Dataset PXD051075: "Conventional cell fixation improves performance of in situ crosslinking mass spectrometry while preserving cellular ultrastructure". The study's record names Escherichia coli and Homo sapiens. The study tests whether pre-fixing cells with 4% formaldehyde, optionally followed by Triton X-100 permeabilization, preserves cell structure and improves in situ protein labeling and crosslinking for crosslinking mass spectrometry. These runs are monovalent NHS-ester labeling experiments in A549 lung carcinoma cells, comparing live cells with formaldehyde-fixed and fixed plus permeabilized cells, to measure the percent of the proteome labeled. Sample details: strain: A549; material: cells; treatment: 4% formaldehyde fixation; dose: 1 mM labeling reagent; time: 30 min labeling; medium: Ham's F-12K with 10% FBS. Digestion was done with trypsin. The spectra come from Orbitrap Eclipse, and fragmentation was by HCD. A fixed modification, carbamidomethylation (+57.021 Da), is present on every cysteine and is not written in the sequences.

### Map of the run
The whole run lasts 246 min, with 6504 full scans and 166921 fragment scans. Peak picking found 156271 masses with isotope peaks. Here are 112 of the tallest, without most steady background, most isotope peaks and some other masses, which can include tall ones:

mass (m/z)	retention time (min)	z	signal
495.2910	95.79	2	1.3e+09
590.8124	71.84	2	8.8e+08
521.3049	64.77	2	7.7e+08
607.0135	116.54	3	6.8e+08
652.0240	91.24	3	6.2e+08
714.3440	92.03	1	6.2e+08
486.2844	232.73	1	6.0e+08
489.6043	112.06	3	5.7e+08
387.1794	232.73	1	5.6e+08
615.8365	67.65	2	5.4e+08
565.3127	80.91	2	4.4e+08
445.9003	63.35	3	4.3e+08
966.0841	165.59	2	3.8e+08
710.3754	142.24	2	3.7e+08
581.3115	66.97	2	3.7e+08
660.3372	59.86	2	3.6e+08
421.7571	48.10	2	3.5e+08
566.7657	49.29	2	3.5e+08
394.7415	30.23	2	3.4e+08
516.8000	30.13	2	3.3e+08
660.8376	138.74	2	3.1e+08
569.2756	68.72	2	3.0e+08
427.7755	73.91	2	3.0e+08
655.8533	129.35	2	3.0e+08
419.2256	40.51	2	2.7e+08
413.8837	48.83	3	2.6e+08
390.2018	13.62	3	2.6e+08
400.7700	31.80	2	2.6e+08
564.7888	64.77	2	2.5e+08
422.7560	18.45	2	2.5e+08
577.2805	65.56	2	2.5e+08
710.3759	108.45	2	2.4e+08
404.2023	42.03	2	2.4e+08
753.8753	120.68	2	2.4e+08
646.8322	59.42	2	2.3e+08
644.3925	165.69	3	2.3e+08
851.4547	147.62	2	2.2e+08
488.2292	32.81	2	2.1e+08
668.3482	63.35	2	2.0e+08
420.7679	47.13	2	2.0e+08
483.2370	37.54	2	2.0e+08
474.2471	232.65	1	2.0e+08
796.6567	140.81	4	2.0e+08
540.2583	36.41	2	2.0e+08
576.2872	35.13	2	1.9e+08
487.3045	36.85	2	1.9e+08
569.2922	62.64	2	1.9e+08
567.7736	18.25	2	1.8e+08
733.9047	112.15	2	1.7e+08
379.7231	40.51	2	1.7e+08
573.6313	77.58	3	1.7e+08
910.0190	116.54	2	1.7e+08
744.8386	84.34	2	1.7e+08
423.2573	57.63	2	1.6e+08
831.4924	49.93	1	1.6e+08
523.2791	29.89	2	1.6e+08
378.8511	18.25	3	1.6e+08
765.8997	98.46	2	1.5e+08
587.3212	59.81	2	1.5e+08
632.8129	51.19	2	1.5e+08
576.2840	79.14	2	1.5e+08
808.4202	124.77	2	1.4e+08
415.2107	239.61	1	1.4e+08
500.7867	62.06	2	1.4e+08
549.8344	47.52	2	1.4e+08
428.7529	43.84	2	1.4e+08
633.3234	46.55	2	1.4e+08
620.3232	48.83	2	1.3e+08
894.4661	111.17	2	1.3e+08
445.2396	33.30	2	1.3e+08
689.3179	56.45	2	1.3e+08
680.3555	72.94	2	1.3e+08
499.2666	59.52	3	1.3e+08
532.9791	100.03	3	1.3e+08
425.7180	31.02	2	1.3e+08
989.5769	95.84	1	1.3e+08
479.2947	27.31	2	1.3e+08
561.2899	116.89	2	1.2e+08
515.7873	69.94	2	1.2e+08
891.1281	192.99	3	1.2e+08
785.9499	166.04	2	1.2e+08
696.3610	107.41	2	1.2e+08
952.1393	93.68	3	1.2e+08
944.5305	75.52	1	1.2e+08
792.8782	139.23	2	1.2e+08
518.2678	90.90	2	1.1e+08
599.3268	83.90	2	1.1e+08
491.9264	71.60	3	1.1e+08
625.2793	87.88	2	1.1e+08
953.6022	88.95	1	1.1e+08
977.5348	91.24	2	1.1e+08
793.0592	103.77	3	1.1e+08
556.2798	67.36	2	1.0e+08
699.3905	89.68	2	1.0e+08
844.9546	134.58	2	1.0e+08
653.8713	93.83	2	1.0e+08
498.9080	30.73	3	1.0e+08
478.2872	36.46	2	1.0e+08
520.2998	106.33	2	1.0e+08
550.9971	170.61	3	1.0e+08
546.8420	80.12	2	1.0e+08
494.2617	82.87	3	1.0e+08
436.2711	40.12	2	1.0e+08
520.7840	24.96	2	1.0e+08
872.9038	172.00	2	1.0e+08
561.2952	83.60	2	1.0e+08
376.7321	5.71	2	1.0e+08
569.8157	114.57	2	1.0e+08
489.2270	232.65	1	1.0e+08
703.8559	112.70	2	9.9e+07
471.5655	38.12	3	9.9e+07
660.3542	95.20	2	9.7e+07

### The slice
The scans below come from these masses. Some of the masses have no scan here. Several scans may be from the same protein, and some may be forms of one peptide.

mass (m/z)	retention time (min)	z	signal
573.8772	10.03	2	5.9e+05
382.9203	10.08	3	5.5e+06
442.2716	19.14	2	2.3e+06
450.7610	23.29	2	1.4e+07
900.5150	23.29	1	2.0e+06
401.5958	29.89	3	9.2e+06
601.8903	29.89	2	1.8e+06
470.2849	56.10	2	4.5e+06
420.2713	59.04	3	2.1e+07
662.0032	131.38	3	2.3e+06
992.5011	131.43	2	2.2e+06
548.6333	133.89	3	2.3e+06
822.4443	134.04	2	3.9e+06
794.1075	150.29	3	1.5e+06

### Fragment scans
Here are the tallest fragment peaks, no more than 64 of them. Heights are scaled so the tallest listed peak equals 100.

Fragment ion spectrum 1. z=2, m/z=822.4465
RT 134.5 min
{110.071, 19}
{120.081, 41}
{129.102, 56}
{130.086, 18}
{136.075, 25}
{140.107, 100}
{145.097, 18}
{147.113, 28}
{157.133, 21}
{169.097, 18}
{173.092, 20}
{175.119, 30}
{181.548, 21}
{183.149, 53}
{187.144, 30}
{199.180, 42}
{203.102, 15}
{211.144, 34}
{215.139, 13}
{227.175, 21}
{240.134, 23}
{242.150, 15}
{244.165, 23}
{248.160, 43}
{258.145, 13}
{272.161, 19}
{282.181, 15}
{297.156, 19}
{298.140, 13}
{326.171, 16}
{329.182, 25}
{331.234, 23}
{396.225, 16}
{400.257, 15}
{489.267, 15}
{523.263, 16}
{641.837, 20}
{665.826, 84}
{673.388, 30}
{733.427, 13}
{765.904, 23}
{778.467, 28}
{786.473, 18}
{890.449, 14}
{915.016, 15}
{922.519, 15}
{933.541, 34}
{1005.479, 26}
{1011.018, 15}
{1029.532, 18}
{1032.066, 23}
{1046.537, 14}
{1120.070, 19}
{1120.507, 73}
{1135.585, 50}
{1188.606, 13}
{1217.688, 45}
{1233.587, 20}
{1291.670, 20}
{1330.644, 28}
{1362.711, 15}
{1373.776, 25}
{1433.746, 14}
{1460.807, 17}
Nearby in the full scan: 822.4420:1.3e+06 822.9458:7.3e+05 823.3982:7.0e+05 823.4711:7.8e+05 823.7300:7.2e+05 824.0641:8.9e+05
Best hit: LPAAGVGDMVMATVK(+56.03)K (very likely, 90%)
Source protein: Large ribosomal subunit protein uL14 (RPL23, P62829)
Assignments:
* 129.102 = y1-H2O
* 130.086 = y1-NH3
* 147.113 = y1
* 183.149 = a2
* 211.144 = b2
* 282.181 = b3
* 331.234 = y2
* 733.427 = y6
* 765.904 = y15^2+
* 1135.585 = y10
* 1291.670 = y12
* 1362.711 = y13
* 1433.746 = y14

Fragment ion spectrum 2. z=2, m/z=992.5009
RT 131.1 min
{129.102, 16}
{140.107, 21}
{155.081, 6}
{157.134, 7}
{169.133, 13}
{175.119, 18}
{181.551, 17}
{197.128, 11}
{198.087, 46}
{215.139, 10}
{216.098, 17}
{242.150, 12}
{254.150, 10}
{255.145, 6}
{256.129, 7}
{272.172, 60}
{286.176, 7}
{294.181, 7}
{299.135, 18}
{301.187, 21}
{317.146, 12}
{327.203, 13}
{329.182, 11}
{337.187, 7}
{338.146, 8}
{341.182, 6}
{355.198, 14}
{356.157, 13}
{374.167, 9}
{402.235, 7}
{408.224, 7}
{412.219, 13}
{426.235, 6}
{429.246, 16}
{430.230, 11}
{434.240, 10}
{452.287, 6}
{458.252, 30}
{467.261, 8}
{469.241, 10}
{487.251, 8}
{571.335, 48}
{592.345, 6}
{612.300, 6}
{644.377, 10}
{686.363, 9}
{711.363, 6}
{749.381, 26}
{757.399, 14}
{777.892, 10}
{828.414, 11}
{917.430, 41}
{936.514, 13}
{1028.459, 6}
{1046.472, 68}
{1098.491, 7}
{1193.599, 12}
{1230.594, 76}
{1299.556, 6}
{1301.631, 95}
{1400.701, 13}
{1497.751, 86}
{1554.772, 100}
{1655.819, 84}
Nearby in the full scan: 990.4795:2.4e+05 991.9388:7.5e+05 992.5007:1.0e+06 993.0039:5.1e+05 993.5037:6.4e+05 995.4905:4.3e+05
Best hit: GSAITGPVAK(+56.03)ECADLWPR (very likely, 90%)
Source protein: Large ribosomal subunit protein uL14 (RPL23, P62829)
Assignments:
* 155.081 = GP internal
* 169.133 = PV-CO internal
* 175.119 = y1
* 197.128 = PV internal
* 198.087 = b3-H2O
* 215.139 = IT internal
* 216.098 = b3
* 254.150 = GPV internal
* 255.145 = y2-NH3
* 256.129 = TGP internal
* 272.172 = y2
* 286.176 = AIT internal
* 301.187 = a4
* 329.182 = b4
* 355.198 = TGPV internal
* 402.235 = a5
* 412.219 = b5-H2O
* 430.230 = b5
* 452.287 = PVAK(+56.03) internal
* 458.252 = y3
* 469.241 = b6-H2O
* 487.251 = b6
* 571.335 = y4
* 686.363 = y5
* 749.381 = y12^2+
* 757.399 = y6
* 777.892 = y13^2+
* 828.414 = y14^2+
* 917.430 = y7
* 1028.459 = y8-H2O
* 1046.472 = y8
* 1230.594 = y9
* 1301.631 = y10
* 1400.701 = y11
* 1497.751 = y12
* 1554.772 = y13
* 1655.819 = y14

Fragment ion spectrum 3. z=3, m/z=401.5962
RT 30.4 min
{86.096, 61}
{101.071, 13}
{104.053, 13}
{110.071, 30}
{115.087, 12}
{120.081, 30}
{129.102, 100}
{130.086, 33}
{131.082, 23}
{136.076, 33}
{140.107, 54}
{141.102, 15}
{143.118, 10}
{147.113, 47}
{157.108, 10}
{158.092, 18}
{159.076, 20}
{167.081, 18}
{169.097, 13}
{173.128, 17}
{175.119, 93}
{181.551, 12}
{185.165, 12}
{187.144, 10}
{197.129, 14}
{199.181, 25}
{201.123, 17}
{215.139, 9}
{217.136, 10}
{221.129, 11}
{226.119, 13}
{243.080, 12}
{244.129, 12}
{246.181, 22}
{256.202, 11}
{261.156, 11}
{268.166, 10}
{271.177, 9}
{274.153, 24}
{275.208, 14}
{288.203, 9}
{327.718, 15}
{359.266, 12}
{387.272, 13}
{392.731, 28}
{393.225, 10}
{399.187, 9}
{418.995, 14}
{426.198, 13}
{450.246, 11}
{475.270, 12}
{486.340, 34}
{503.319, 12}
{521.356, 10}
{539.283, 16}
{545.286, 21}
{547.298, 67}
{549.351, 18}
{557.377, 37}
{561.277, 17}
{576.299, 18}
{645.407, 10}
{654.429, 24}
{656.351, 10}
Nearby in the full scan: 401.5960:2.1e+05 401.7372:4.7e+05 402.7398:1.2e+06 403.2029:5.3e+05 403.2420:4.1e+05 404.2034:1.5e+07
Best hit: KK(+56.03)VHPAVVIR (likely, 80%)
Source protein: Large ribosomal subunit protein uL14 (RPL23, P62829), if the peptide is right
Assignments:
* 86.096 = imm(L/I)
* 110.071 = imm(H)
* 157.108 = y1-H2O
* 158.092 = y1-NH3
* 175.119 = y1
* 268.166 = PAV internal
* 271.177 = y2-NH3
* 288.203 = y2
* 327.718 = y6^2+
* 387.272 = y3
* 486.340 = y4
* 521.356 = a4
* 549.351 = b4
* 557.377 = y5
* 654.429 = y6

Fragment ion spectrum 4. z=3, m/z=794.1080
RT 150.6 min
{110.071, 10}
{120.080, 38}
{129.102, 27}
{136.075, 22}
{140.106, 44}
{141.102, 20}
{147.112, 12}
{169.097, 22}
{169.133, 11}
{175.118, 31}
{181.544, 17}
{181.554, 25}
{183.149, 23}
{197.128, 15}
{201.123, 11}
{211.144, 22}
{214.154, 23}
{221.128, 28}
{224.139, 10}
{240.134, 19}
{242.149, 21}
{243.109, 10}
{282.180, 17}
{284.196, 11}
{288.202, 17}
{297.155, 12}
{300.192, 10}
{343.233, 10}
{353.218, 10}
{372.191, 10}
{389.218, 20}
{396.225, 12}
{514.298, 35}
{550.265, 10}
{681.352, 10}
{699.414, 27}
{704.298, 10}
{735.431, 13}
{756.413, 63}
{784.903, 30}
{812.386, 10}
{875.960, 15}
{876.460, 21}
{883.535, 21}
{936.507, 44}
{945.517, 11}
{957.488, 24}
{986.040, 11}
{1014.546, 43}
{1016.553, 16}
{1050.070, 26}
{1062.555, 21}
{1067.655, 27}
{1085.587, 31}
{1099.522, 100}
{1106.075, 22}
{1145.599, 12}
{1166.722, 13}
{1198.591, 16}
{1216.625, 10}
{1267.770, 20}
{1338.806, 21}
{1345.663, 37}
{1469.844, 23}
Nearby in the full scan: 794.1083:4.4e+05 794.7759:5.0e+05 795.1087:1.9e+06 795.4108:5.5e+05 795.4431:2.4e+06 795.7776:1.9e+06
Against scan 1, this peptide measures about 736.42 Da heavier. The peaks in common include scan 1's b2 and b3. Shifted by that mass: scan 1's y1 to 883.535 (y7 here), y2 to 1067.655 (y8 here), y6 to 1469.844 (y12 here).
Best hit: LPAAGVGDMVMATVK(+56.03)K(+56.03)GKPELR (very likely, 85%)
Source protein: Large ribosomal subunit protein uL14 (RPL23, P62829)
Assignments:
* 175.118 = y1
* 183.149 = a2
* 211.144 = b2
* 240.134 = PAA internal
* 282.180 = b3
* 288.202 = y2
* 297.155 = PAAG internal
* 353.218 = b4
* 396.225 = PAAGV internal
* 514.298 = y4
* 681.352 = b8
* 699.414 = y6
* 735.431 = y12^2+
* 756.413 = y21^3+
* 883.535 = y7
* 936.507 = y16^2+
* 986.040 = y17^2+
* 1014.546 = y18^2+
* 1050.070 = y19^2+
* 1067.655 = y8
* 1085.587 = y20^2+
* 1166.722 = y9
* 1267.770 = y10
* 1338.806 = y11
* 1469.844 = y12

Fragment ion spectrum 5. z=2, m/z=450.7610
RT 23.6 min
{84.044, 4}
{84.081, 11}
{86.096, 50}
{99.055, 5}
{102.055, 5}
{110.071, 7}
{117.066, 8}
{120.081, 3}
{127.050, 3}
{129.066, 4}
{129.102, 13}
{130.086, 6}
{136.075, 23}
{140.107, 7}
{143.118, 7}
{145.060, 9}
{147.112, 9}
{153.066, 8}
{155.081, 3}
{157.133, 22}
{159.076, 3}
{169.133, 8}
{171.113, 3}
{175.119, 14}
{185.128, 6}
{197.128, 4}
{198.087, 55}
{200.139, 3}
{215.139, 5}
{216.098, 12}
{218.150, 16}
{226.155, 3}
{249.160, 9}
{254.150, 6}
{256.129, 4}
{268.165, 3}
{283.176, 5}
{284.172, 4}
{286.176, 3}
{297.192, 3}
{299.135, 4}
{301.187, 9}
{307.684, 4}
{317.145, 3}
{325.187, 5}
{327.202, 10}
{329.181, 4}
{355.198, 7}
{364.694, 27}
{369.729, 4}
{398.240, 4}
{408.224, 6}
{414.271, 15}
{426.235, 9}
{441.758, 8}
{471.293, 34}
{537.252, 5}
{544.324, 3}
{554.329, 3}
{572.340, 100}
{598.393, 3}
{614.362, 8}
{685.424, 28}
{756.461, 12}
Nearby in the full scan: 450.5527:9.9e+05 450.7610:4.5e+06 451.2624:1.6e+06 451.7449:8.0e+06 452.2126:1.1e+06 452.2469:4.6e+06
Relative to scan 2, this peptide measures about 1083.48 Da lighter. Shared peaks include scan 2's b3 and b4. Shifted by that mass: scan 2's y9 to 147.112 (y1 here), y10 to 218.150 (y2 here), y12 to 414.271 (y4 here), y13 to 471.293 (y5 here), y14 to 572.340 (y6 here).
Best hit: GSAITGPVAK (near certain, 99%)
Source protein: Large ribosomal subunit protein uL14 (RPL23, P62829)
Assignments:
* 84.081 = imm(K-NH3)
* 86.096 = imm(L/I)
* 117.066 = a2
* 127.050 = b2-H2O
* 129.102 = y1-H2O
* 130.086 = y1-NH3
* 143.118 = VA-CO internal
* 145.060 = b2
* 147.112 = y1
* 155.081 = GP internal
* 157.133 = AI-CO internal
* 159.076 = SA internal
* 169.133 = PV-CO internal
* 171.113 = VA internal
* 185.128 = AI internal
* 197.128 = PV internal
* 198.087 = b3-H2O
* 200.139 = y2-H2O
* 215.139 = IT internal
* 216.098 = b3
* 218.150 = y2
* 254.150 = GPV internal
* 256.129 = TGP internal
* 268.165 = PVA internal
* 286.176 = AIT internal
* 301.187 = a4
* 325.187 = GPVA internal
* 329.181 = b4
* 355.198 = TGPV internal
* 369.729 = y8-H2O^2+
* 414.271 = y4
* 441.758 = precursor-H2O^2+
* 471.293 = y5
* 554.329 = y6-H2O
* 572.340 = y6
* 685.424 = y7
* 756.461 = y8

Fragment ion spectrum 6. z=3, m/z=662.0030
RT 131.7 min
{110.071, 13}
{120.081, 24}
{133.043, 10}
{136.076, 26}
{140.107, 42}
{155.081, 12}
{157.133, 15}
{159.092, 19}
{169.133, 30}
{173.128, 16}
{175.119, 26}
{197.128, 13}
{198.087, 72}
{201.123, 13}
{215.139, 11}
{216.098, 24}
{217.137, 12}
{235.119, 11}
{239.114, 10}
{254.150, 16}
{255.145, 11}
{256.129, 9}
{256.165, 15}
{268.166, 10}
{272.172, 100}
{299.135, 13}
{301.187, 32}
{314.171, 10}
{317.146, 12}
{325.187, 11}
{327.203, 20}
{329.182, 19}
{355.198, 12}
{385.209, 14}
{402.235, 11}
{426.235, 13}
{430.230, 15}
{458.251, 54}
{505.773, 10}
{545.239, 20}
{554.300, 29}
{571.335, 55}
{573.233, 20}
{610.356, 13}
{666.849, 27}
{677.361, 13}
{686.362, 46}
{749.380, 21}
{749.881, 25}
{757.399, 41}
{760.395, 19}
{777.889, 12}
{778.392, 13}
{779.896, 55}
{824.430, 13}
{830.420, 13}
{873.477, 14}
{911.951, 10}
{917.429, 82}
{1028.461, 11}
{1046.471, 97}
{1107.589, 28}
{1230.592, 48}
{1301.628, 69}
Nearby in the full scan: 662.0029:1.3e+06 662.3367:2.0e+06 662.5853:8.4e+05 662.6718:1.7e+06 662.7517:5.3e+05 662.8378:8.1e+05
Same neutral mass as scan 2, in a different charge state. Shared peaks include that scan's y5, y6, y7, y8, y9, y10, y12^2+ and y13^2+.
Best hit: GSAITGPVAK(+56.03)ECADLWPR (very likely, 90%)
Source protein: Large ribosomal subunit protein uL14 (RPL23, P62829)
Assignments:
* 133.043 = imm(C(cam))
* 155.081 = GP internal
* 159.092 = imm(W)
* 169.133 = PV-CO internal
* 175.119 = y1
* 197.128 = PV internal
* 198.087 = b3-H2O
* 215.139 = IT internal
* 216.098 = b3
* 254.150 = GPV internal
* 255.145 = y2-NH3
* 256.129 = TGP internal
* 256.165 = AK(+56.03) internal
* 268.166 = PVA internal
* 272.172 = y2
* 301.187 = a4
* 314.171 = K(+56.03)E internal
* 325.187 = GPVA internal
* 329.182 = b4
* 355.198 = TGPV internal
* 385.209 = AK(+56.03)E internal
* 402.235 = a5
* 430.230 = b5
* 458.251 = y3
* 545.239 = AK(+56.03)EC internal
* 571.335 = y4
* 686.362 = y5
* 749.380 = y12^2+
* 749.881 = y12^2+ 13C
* 757.399 = y6
* 777.889 = y13^2+
* 778.392 = y13^2+ 13C
* 917.429 = y7
* 1028.461 = y8-H2O
* 1046.471 = y8
* 1230.592 = y9
* 1301.628 = y10

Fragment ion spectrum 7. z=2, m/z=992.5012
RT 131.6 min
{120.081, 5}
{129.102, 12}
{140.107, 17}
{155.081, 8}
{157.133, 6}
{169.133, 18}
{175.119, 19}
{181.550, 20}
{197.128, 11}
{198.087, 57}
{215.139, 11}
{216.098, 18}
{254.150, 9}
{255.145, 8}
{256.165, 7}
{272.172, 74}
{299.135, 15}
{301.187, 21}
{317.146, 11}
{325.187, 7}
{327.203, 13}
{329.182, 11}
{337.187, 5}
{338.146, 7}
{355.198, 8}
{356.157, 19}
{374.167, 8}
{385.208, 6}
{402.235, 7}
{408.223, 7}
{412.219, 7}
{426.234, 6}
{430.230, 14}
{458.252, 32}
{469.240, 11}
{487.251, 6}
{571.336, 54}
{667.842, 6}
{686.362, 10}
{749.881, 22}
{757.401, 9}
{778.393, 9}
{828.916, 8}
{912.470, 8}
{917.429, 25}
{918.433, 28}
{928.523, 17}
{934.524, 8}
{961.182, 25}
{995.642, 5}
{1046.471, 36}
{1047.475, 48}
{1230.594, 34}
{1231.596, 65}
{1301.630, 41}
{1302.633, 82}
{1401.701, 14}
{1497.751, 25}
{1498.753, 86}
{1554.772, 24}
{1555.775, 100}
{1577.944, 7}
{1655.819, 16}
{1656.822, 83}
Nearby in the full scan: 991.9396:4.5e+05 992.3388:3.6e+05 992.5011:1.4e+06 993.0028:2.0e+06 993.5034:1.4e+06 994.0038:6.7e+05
The same precursor as scan 2. Shared peaks include scan 2's y6, y7, y8, y9, y10, y12, y13 and y14.
Best hit: GSAITGPVAK(+56.03)ECADLWPR (very likely, 90%)
Source protein: Large ribosomal subunit protein uL14 (RPL23, P62829)
Assignments:
* 175.119 = y1
* 198.087 = b3-H2O
* 216.098 = b3
* 254.150 = GPV internal
* 255.145 = y2-NH3
* 272.172 = y2
* 301.187 = a4
* 325.187 = GPVA internal
* 329.182 = b4
* 355.198 = TGPV internal
* 385.208 = AK(+56.03)E internal
* 402.235 = a5
* 412.219 = b5-H2O
* 430.230 = b5
* 458.252 = y3
* 469.240 = b6-H2O
* 487.251 = b6
* 571.336 = y4
* 686.362 = y5
* 757.401 = y6
* 917.429 = y7
* 918.433 = y7 13C
* 1046.471 = y8
* 1230.594 = y9
* 1301.630 = y10
* 1497.751 = y12
* 1554.772 = y13
* 1655.819 = y14

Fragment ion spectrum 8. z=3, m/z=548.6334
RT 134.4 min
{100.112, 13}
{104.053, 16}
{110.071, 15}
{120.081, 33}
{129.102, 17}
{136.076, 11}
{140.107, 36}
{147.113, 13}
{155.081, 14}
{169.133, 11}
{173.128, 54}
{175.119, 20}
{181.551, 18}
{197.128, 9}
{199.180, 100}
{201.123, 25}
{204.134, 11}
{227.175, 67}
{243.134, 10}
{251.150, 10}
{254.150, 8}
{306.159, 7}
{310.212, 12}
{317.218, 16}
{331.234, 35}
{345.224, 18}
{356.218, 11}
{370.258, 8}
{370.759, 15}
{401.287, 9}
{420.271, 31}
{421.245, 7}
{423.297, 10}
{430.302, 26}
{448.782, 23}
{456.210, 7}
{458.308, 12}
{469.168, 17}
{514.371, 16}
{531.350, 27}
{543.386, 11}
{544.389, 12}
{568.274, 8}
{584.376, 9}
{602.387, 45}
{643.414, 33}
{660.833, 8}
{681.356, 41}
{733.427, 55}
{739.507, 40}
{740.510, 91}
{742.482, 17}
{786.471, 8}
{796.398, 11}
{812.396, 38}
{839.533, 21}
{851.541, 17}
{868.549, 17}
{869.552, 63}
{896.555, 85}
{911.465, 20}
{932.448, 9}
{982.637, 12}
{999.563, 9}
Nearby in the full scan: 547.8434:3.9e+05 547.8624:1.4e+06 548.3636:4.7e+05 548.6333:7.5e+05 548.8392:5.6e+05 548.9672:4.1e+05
Same neutral mass as scan 1, in a different charge state and at about the same time. Recurring here: scan 1's y1, y2 and y6.
Best hit: LPAAGVGDMVMATVK(+56.03)K (very likely, 90%)
Source protein: Large ribosomal subunit protein uL14 (RPL23, P62829)
Assignments:
* 104.053 = imm(M)
* 129.102 = y1-H2O
* 147.113 = y1
* 331.234 = y2
* 430.302 = y3
* 531.350 = y4
* 584.376 = y5-H2O
* 602.387 = y5
* 681.356 = b8
* 733.427 = y6
* 812.396 = b9
* 911.465 = b10

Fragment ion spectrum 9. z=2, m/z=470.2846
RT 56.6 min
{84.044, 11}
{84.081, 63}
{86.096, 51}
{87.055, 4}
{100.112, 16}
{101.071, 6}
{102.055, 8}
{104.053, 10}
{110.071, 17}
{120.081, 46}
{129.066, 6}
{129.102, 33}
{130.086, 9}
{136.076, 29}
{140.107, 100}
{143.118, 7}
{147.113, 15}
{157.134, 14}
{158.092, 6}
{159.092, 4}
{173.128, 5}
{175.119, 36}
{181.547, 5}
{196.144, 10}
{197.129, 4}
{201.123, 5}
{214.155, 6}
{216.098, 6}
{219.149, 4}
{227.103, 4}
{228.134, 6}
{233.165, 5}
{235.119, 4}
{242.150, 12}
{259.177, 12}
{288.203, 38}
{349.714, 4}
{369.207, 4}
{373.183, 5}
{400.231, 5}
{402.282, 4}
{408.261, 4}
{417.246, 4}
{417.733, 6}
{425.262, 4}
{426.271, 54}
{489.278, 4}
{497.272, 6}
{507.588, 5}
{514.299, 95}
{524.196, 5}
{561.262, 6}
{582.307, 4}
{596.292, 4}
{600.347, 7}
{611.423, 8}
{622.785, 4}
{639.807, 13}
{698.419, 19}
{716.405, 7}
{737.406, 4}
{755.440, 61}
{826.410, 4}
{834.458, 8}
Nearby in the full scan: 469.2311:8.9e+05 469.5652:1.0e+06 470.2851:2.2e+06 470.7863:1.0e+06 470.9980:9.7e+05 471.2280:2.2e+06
Relative to scan 4, this peptide measures about 1440.75 Da lighter. The peaks in common include scan 4's y1, y2 and y4.
Best hit: K(+56.03)GK(+56.03)PELR (likely, 75%); else (+56.03)-KGK(+56.03)PELR (long shot, 10%)
Source protein: Large ribosomal subunit protein uL14 (RPL23, P62829)
Assignments (first sequence):
* 84.044 = imm(E-H2O)
* 86.096 = imm(L/I)
* 102.055 = imm(E)
* 157.134 = a1
* 158.092 = y1-NH3
* 175.119 = y1
* 214.155 = a2
* 227.103 = PE internal
* 242.150 = b2
* 288.203 = y2
* 349.714 = y5^2+
* 408.261 = b3-H2O
* 417.246 = y3
* 426.271 = b3
* 497.272 = y4-NH3
* 514.299 = y4
* 698.419 = y5
* 755.440 = y6

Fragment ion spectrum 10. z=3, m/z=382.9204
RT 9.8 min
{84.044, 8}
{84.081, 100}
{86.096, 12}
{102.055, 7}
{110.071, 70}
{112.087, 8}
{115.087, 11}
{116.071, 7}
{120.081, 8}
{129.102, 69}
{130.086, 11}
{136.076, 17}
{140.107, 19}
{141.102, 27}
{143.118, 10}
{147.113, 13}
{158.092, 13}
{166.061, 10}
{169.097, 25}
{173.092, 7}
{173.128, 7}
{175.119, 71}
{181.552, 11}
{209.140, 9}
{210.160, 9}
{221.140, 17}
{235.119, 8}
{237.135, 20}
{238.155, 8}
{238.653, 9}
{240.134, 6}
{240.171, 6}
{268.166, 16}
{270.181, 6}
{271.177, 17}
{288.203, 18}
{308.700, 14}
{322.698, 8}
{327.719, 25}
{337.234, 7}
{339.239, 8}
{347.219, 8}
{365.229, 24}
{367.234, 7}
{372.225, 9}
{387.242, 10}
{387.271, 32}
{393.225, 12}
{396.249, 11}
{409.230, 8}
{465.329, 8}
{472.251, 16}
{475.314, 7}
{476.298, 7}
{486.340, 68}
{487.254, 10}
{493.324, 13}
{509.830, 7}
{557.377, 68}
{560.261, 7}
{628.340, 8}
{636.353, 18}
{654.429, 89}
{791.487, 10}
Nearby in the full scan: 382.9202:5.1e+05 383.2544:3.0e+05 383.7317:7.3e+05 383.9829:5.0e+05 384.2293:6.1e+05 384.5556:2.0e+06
Best hit: KKVHPAVVIR (near certain, 99%)
Source protein: Large ribosomal subunit protein uL14 (RPL23, P62829)
Assignments:
* 84.081 = imm(K-NH3)
* 86.096 = imm(L/I)
* 110.071 = imm(H)
* 112.087 = imm(R-NH3)
* 129.102 = b2^2+
* 141.102 = PA-CO internal
* 158.092 = y1-NH3
* 169.097 = PA internal
* 175.119 = y1
* 209.140 = VH-CO internal
* 235.119 = HP internal
* 237.135 = VH internal
* 238.653 = b4-NH3^2+
* 240.171 = b2-NH3
* 268.166 = PAV internal
* 270.181 = AVV internal
* 271.177 = y2-NH3
* 288.203 = y2
* 322.698 = b6-NH3^2+
* 327.719 = y6^2+
* 339.239 = b3-NH3
* 365.229 = KVH internal
* 367.234 = PAVV internal
* 387.271 = y3
* 396.249 = y7^2+
* 465.329 = a4
* 475.314 = b4-H2O
* 476.298 = b4-NH3
* 486.340 = y4
* 493.324 = b4
* 509.830 = y9^2+
* 557.377 = y5
* 654.429 = y6
* 791.487 = y7

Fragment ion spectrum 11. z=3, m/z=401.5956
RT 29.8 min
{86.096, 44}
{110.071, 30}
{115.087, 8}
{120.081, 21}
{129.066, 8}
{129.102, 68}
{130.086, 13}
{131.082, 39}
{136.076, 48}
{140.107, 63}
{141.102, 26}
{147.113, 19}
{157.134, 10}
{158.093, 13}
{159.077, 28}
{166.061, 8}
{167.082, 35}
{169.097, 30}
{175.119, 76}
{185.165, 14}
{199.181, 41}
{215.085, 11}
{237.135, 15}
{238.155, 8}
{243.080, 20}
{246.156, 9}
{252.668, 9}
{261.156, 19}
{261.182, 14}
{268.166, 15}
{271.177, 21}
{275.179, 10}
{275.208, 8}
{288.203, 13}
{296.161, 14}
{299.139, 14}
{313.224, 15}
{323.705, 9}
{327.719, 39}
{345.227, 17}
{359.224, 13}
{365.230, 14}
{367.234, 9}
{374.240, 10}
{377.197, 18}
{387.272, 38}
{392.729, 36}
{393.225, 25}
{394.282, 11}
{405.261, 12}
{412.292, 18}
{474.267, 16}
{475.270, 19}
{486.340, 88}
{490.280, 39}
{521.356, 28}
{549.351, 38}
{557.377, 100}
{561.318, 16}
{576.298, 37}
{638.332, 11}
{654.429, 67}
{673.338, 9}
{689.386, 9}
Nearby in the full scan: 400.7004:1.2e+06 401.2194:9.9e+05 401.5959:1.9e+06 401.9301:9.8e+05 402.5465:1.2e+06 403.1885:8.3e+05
Compared with scan 10, the neutral mass is about 56.03 Da heavier. The peaks in common include that scan's y1, y2, y3, y4, y5, y6 and y6^2+. Shifted by that mass: that scan's b4 to 549.351.
Best hit: KK(+56.03)VHPAVVIR (likely, 70%); else K(+56.03)KVHPAVVIR (long shot, 10%); else (+56.03)-KKVHPAVVIR (long shot, 5%)
Source protein: Large ribosomal subunit protein uL14 (RPL23, P62829)
Assignments (first sequence):
* 86.096 = imm(L/I)
* 110.071 = imm(H)
* 141.102 = PA-CO internal
* 158.093 = y1-NH3
* 169.097 = PA internal
* 175.119 = y1
* 237.135 = VH internal
* 268.166 = PAV internal
* 271.177 = y2-NH3
* 275.179 = b4^2+
* 288.203 = y2
* 313.224 = b2
* 323.705 = b5^2+
* 327.719 = y6^2+
* 359.224 = b6^2+
* 367.234 = PAVV internal
* 387.272 = y3
* 394.282 = b3-H2O
* 412.292 = b3
* 486.340 = y4
* 521.356 = a4
* 549.351 = b4
* 557.377 = y5
* 654.429 = y6

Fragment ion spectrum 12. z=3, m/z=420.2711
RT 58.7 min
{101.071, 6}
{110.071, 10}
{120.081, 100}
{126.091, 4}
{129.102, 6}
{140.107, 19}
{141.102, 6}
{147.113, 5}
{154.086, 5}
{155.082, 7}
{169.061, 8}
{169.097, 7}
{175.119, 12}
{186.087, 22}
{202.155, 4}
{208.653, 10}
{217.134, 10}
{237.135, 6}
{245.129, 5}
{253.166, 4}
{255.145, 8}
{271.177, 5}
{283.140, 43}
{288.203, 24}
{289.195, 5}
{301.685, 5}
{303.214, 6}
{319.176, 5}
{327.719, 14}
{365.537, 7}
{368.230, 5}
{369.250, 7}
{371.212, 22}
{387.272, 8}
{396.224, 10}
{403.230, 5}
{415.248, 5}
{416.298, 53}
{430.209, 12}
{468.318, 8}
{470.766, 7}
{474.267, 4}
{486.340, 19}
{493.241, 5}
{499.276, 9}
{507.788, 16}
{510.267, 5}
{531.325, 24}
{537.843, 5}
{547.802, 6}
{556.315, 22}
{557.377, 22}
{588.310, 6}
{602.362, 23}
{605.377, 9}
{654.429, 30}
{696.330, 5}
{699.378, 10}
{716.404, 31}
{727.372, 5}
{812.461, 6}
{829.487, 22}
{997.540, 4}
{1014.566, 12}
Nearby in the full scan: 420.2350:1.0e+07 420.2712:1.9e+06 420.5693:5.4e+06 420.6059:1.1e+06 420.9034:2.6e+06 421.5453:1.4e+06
Relative to scan 10, this peptide measures about 112.05 Da heavier. Shared peaks include scan 10's y1, y2, y3, y4, y5, y6 and y6^2+. Shifted by that mass: scan 10's b4 to 605.377.
Best hit: K(+56.03)K(+56.03)VHPAVVIR (likely, 80%); else (+56.03)-KK(+56.03)VHPAVVIR (long shot, 5%)
Source protein: Large ribosomal subunit protein uL14 (RPL23, P62829)
Assignments (first sequence):
* 110.071 = imm(H)
* 175.119 = y1
* 271.177 = y2-NH3
* 288.203 = y2
* 327.719 = y6^2+
* 369.250 = b2
* 387.272 = y3
* 468.318 = b3
* 486.340 = y4
* 537.843 = y9^2+
* 557.377 = y5
* 605.377 = b4
* 654.429 = y6

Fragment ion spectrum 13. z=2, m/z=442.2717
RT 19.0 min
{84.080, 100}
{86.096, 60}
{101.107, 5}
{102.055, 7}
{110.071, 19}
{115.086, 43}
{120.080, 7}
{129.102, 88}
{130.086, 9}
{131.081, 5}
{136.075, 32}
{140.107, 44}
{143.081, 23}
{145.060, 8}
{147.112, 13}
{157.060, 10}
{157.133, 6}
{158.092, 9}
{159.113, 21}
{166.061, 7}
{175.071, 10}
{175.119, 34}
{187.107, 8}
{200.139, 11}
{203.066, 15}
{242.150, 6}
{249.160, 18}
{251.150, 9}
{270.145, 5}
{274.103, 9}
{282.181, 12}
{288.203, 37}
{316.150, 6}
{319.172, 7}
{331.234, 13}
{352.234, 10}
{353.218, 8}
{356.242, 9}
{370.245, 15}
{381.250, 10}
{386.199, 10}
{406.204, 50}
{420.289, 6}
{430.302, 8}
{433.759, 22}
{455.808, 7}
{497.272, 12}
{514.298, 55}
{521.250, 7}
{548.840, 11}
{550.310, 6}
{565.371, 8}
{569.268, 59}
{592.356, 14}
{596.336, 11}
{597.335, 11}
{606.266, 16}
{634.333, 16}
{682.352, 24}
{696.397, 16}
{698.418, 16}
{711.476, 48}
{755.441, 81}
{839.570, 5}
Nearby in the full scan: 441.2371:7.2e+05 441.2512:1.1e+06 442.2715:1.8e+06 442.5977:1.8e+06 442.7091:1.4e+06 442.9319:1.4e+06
Relative to scan 4, this peptide measures about 1496.77 Da lighter. Recurring here: that scan's y1, y2 and y4.
Best hit: KGK(+56.03)PELR (very likely, 90%)
Source protein: Large ribosomal subunit protein uL14 (RPL23, P62829)
Assignments:
* 84.080 = imm(K-NH3)
* 86.096 = imm(L/I)
* 101.107 = a1
* 102.055 = imm(E)
* 158.092 = y1-NH3
* 175.119 = y1
* 288.203 = y2
* 352.234 = b3-H2O
* 353.218 = b3-NH3
* 370.245 = b3
* 433.759 = precursor-NH3^2+
* 497.272 = y4-NH3
* 514.298 = y4
* 596.336 = b5
* 698.418 = y5
* 755.441 = y6

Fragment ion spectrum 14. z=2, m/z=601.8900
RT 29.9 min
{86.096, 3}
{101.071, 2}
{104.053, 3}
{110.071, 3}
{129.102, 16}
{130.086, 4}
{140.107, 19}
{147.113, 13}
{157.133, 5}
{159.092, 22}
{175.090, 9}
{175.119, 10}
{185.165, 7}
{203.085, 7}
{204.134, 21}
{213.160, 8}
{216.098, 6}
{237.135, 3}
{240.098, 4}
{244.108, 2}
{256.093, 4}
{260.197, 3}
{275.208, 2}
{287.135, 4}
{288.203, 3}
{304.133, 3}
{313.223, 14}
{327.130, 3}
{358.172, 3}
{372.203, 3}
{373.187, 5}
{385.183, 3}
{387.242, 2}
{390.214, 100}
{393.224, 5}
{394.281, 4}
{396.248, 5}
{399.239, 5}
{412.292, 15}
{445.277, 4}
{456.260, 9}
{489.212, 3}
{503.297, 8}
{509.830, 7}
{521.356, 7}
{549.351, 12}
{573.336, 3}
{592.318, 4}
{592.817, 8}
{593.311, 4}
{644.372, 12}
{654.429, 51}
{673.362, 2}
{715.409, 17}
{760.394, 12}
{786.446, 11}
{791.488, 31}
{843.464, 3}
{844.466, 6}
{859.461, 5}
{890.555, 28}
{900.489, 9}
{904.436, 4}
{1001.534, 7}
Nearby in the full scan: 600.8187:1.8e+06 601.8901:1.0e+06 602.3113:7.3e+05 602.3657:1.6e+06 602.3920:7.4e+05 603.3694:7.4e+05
Relative to scan 10, this peptide measures about 56.03 Da heavier. Recurring here: that scan's y1, y2, y6, y7, y7^2+ and y9^2+. Moved by the same mass: that scan's b4 to 549.351.
Best hit: K(+56.03)KVHPAVVIR (likely, 80%); else KK(+56.03)VHPAVVIR (long shot, 10%)
Source protein: Large ribosomal subunit protein uL14 (RPL23, P62829)
Assignments (first sequence):
* 86.096 = imm(L/I)
* 110.071 = imm(H)
* 157.133 = a1
* 175.119 = y1
* 288.203 = y2
* 313.223 = b2
* 394.281 = b3-H2O
* 396.248 = y7^2+
* 412.292 = b3
* 509.830 = y9^2+
* 521.356 = a4
* 549.351 = b4
* 654.429 = y6
* 791.488 = y7
* 890.555 = y8

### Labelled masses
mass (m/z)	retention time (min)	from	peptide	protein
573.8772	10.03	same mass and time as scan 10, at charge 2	KKVHPAVVIR	RPL23
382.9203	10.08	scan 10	KKVHPAVVIR	RPL23
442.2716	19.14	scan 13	KGK(+56.03)PELR	RPL23
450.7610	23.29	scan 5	GSAITGPVAK	RPL23
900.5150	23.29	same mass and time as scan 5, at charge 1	GSAITGPVAK	RPL23
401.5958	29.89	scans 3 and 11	KK(+56.03)VHPAVVIR (uncertain)	RPL23, if the peptide is right
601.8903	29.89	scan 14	K(+56.03)KVHPAVVIR (site uncertain)	RPL23
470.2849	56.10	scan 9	K(+56.03)GK(+56.03)PELR (site uncertain)	RPL23
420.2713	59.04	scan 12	K(+56.03)K(+56.03)VHPAVVIR (site uncertain)	RPL23
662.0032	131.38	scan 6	GSAITGPVAK(+56.03)ECADLWPR	RPL23
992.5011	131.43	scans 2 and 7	GSAITGPVAK(+56.03)ECADLWPR	RPL23
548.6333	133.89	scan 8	LPAAGVGDMVMATVK(+56.03)K	RPL23
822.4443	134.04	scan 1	LPAAGVGDMVMATVK(+56.03)K	RPL23
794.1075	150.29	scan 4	LPAAGVGDMVMATVK(+56.03)K(+56.03)GKPELR	RPL23

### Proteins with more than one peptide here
- Scans 1, 2, 4, 5, 6, 7, 8, 9, 10, 11, 12, 13 and 14: 6 peptides of Large ribosomal subunit protein uL14 (RPL23, P62829). These scans cover residues 52-83 and 114-131 of its 140 residues. Scan 3 may belong here too.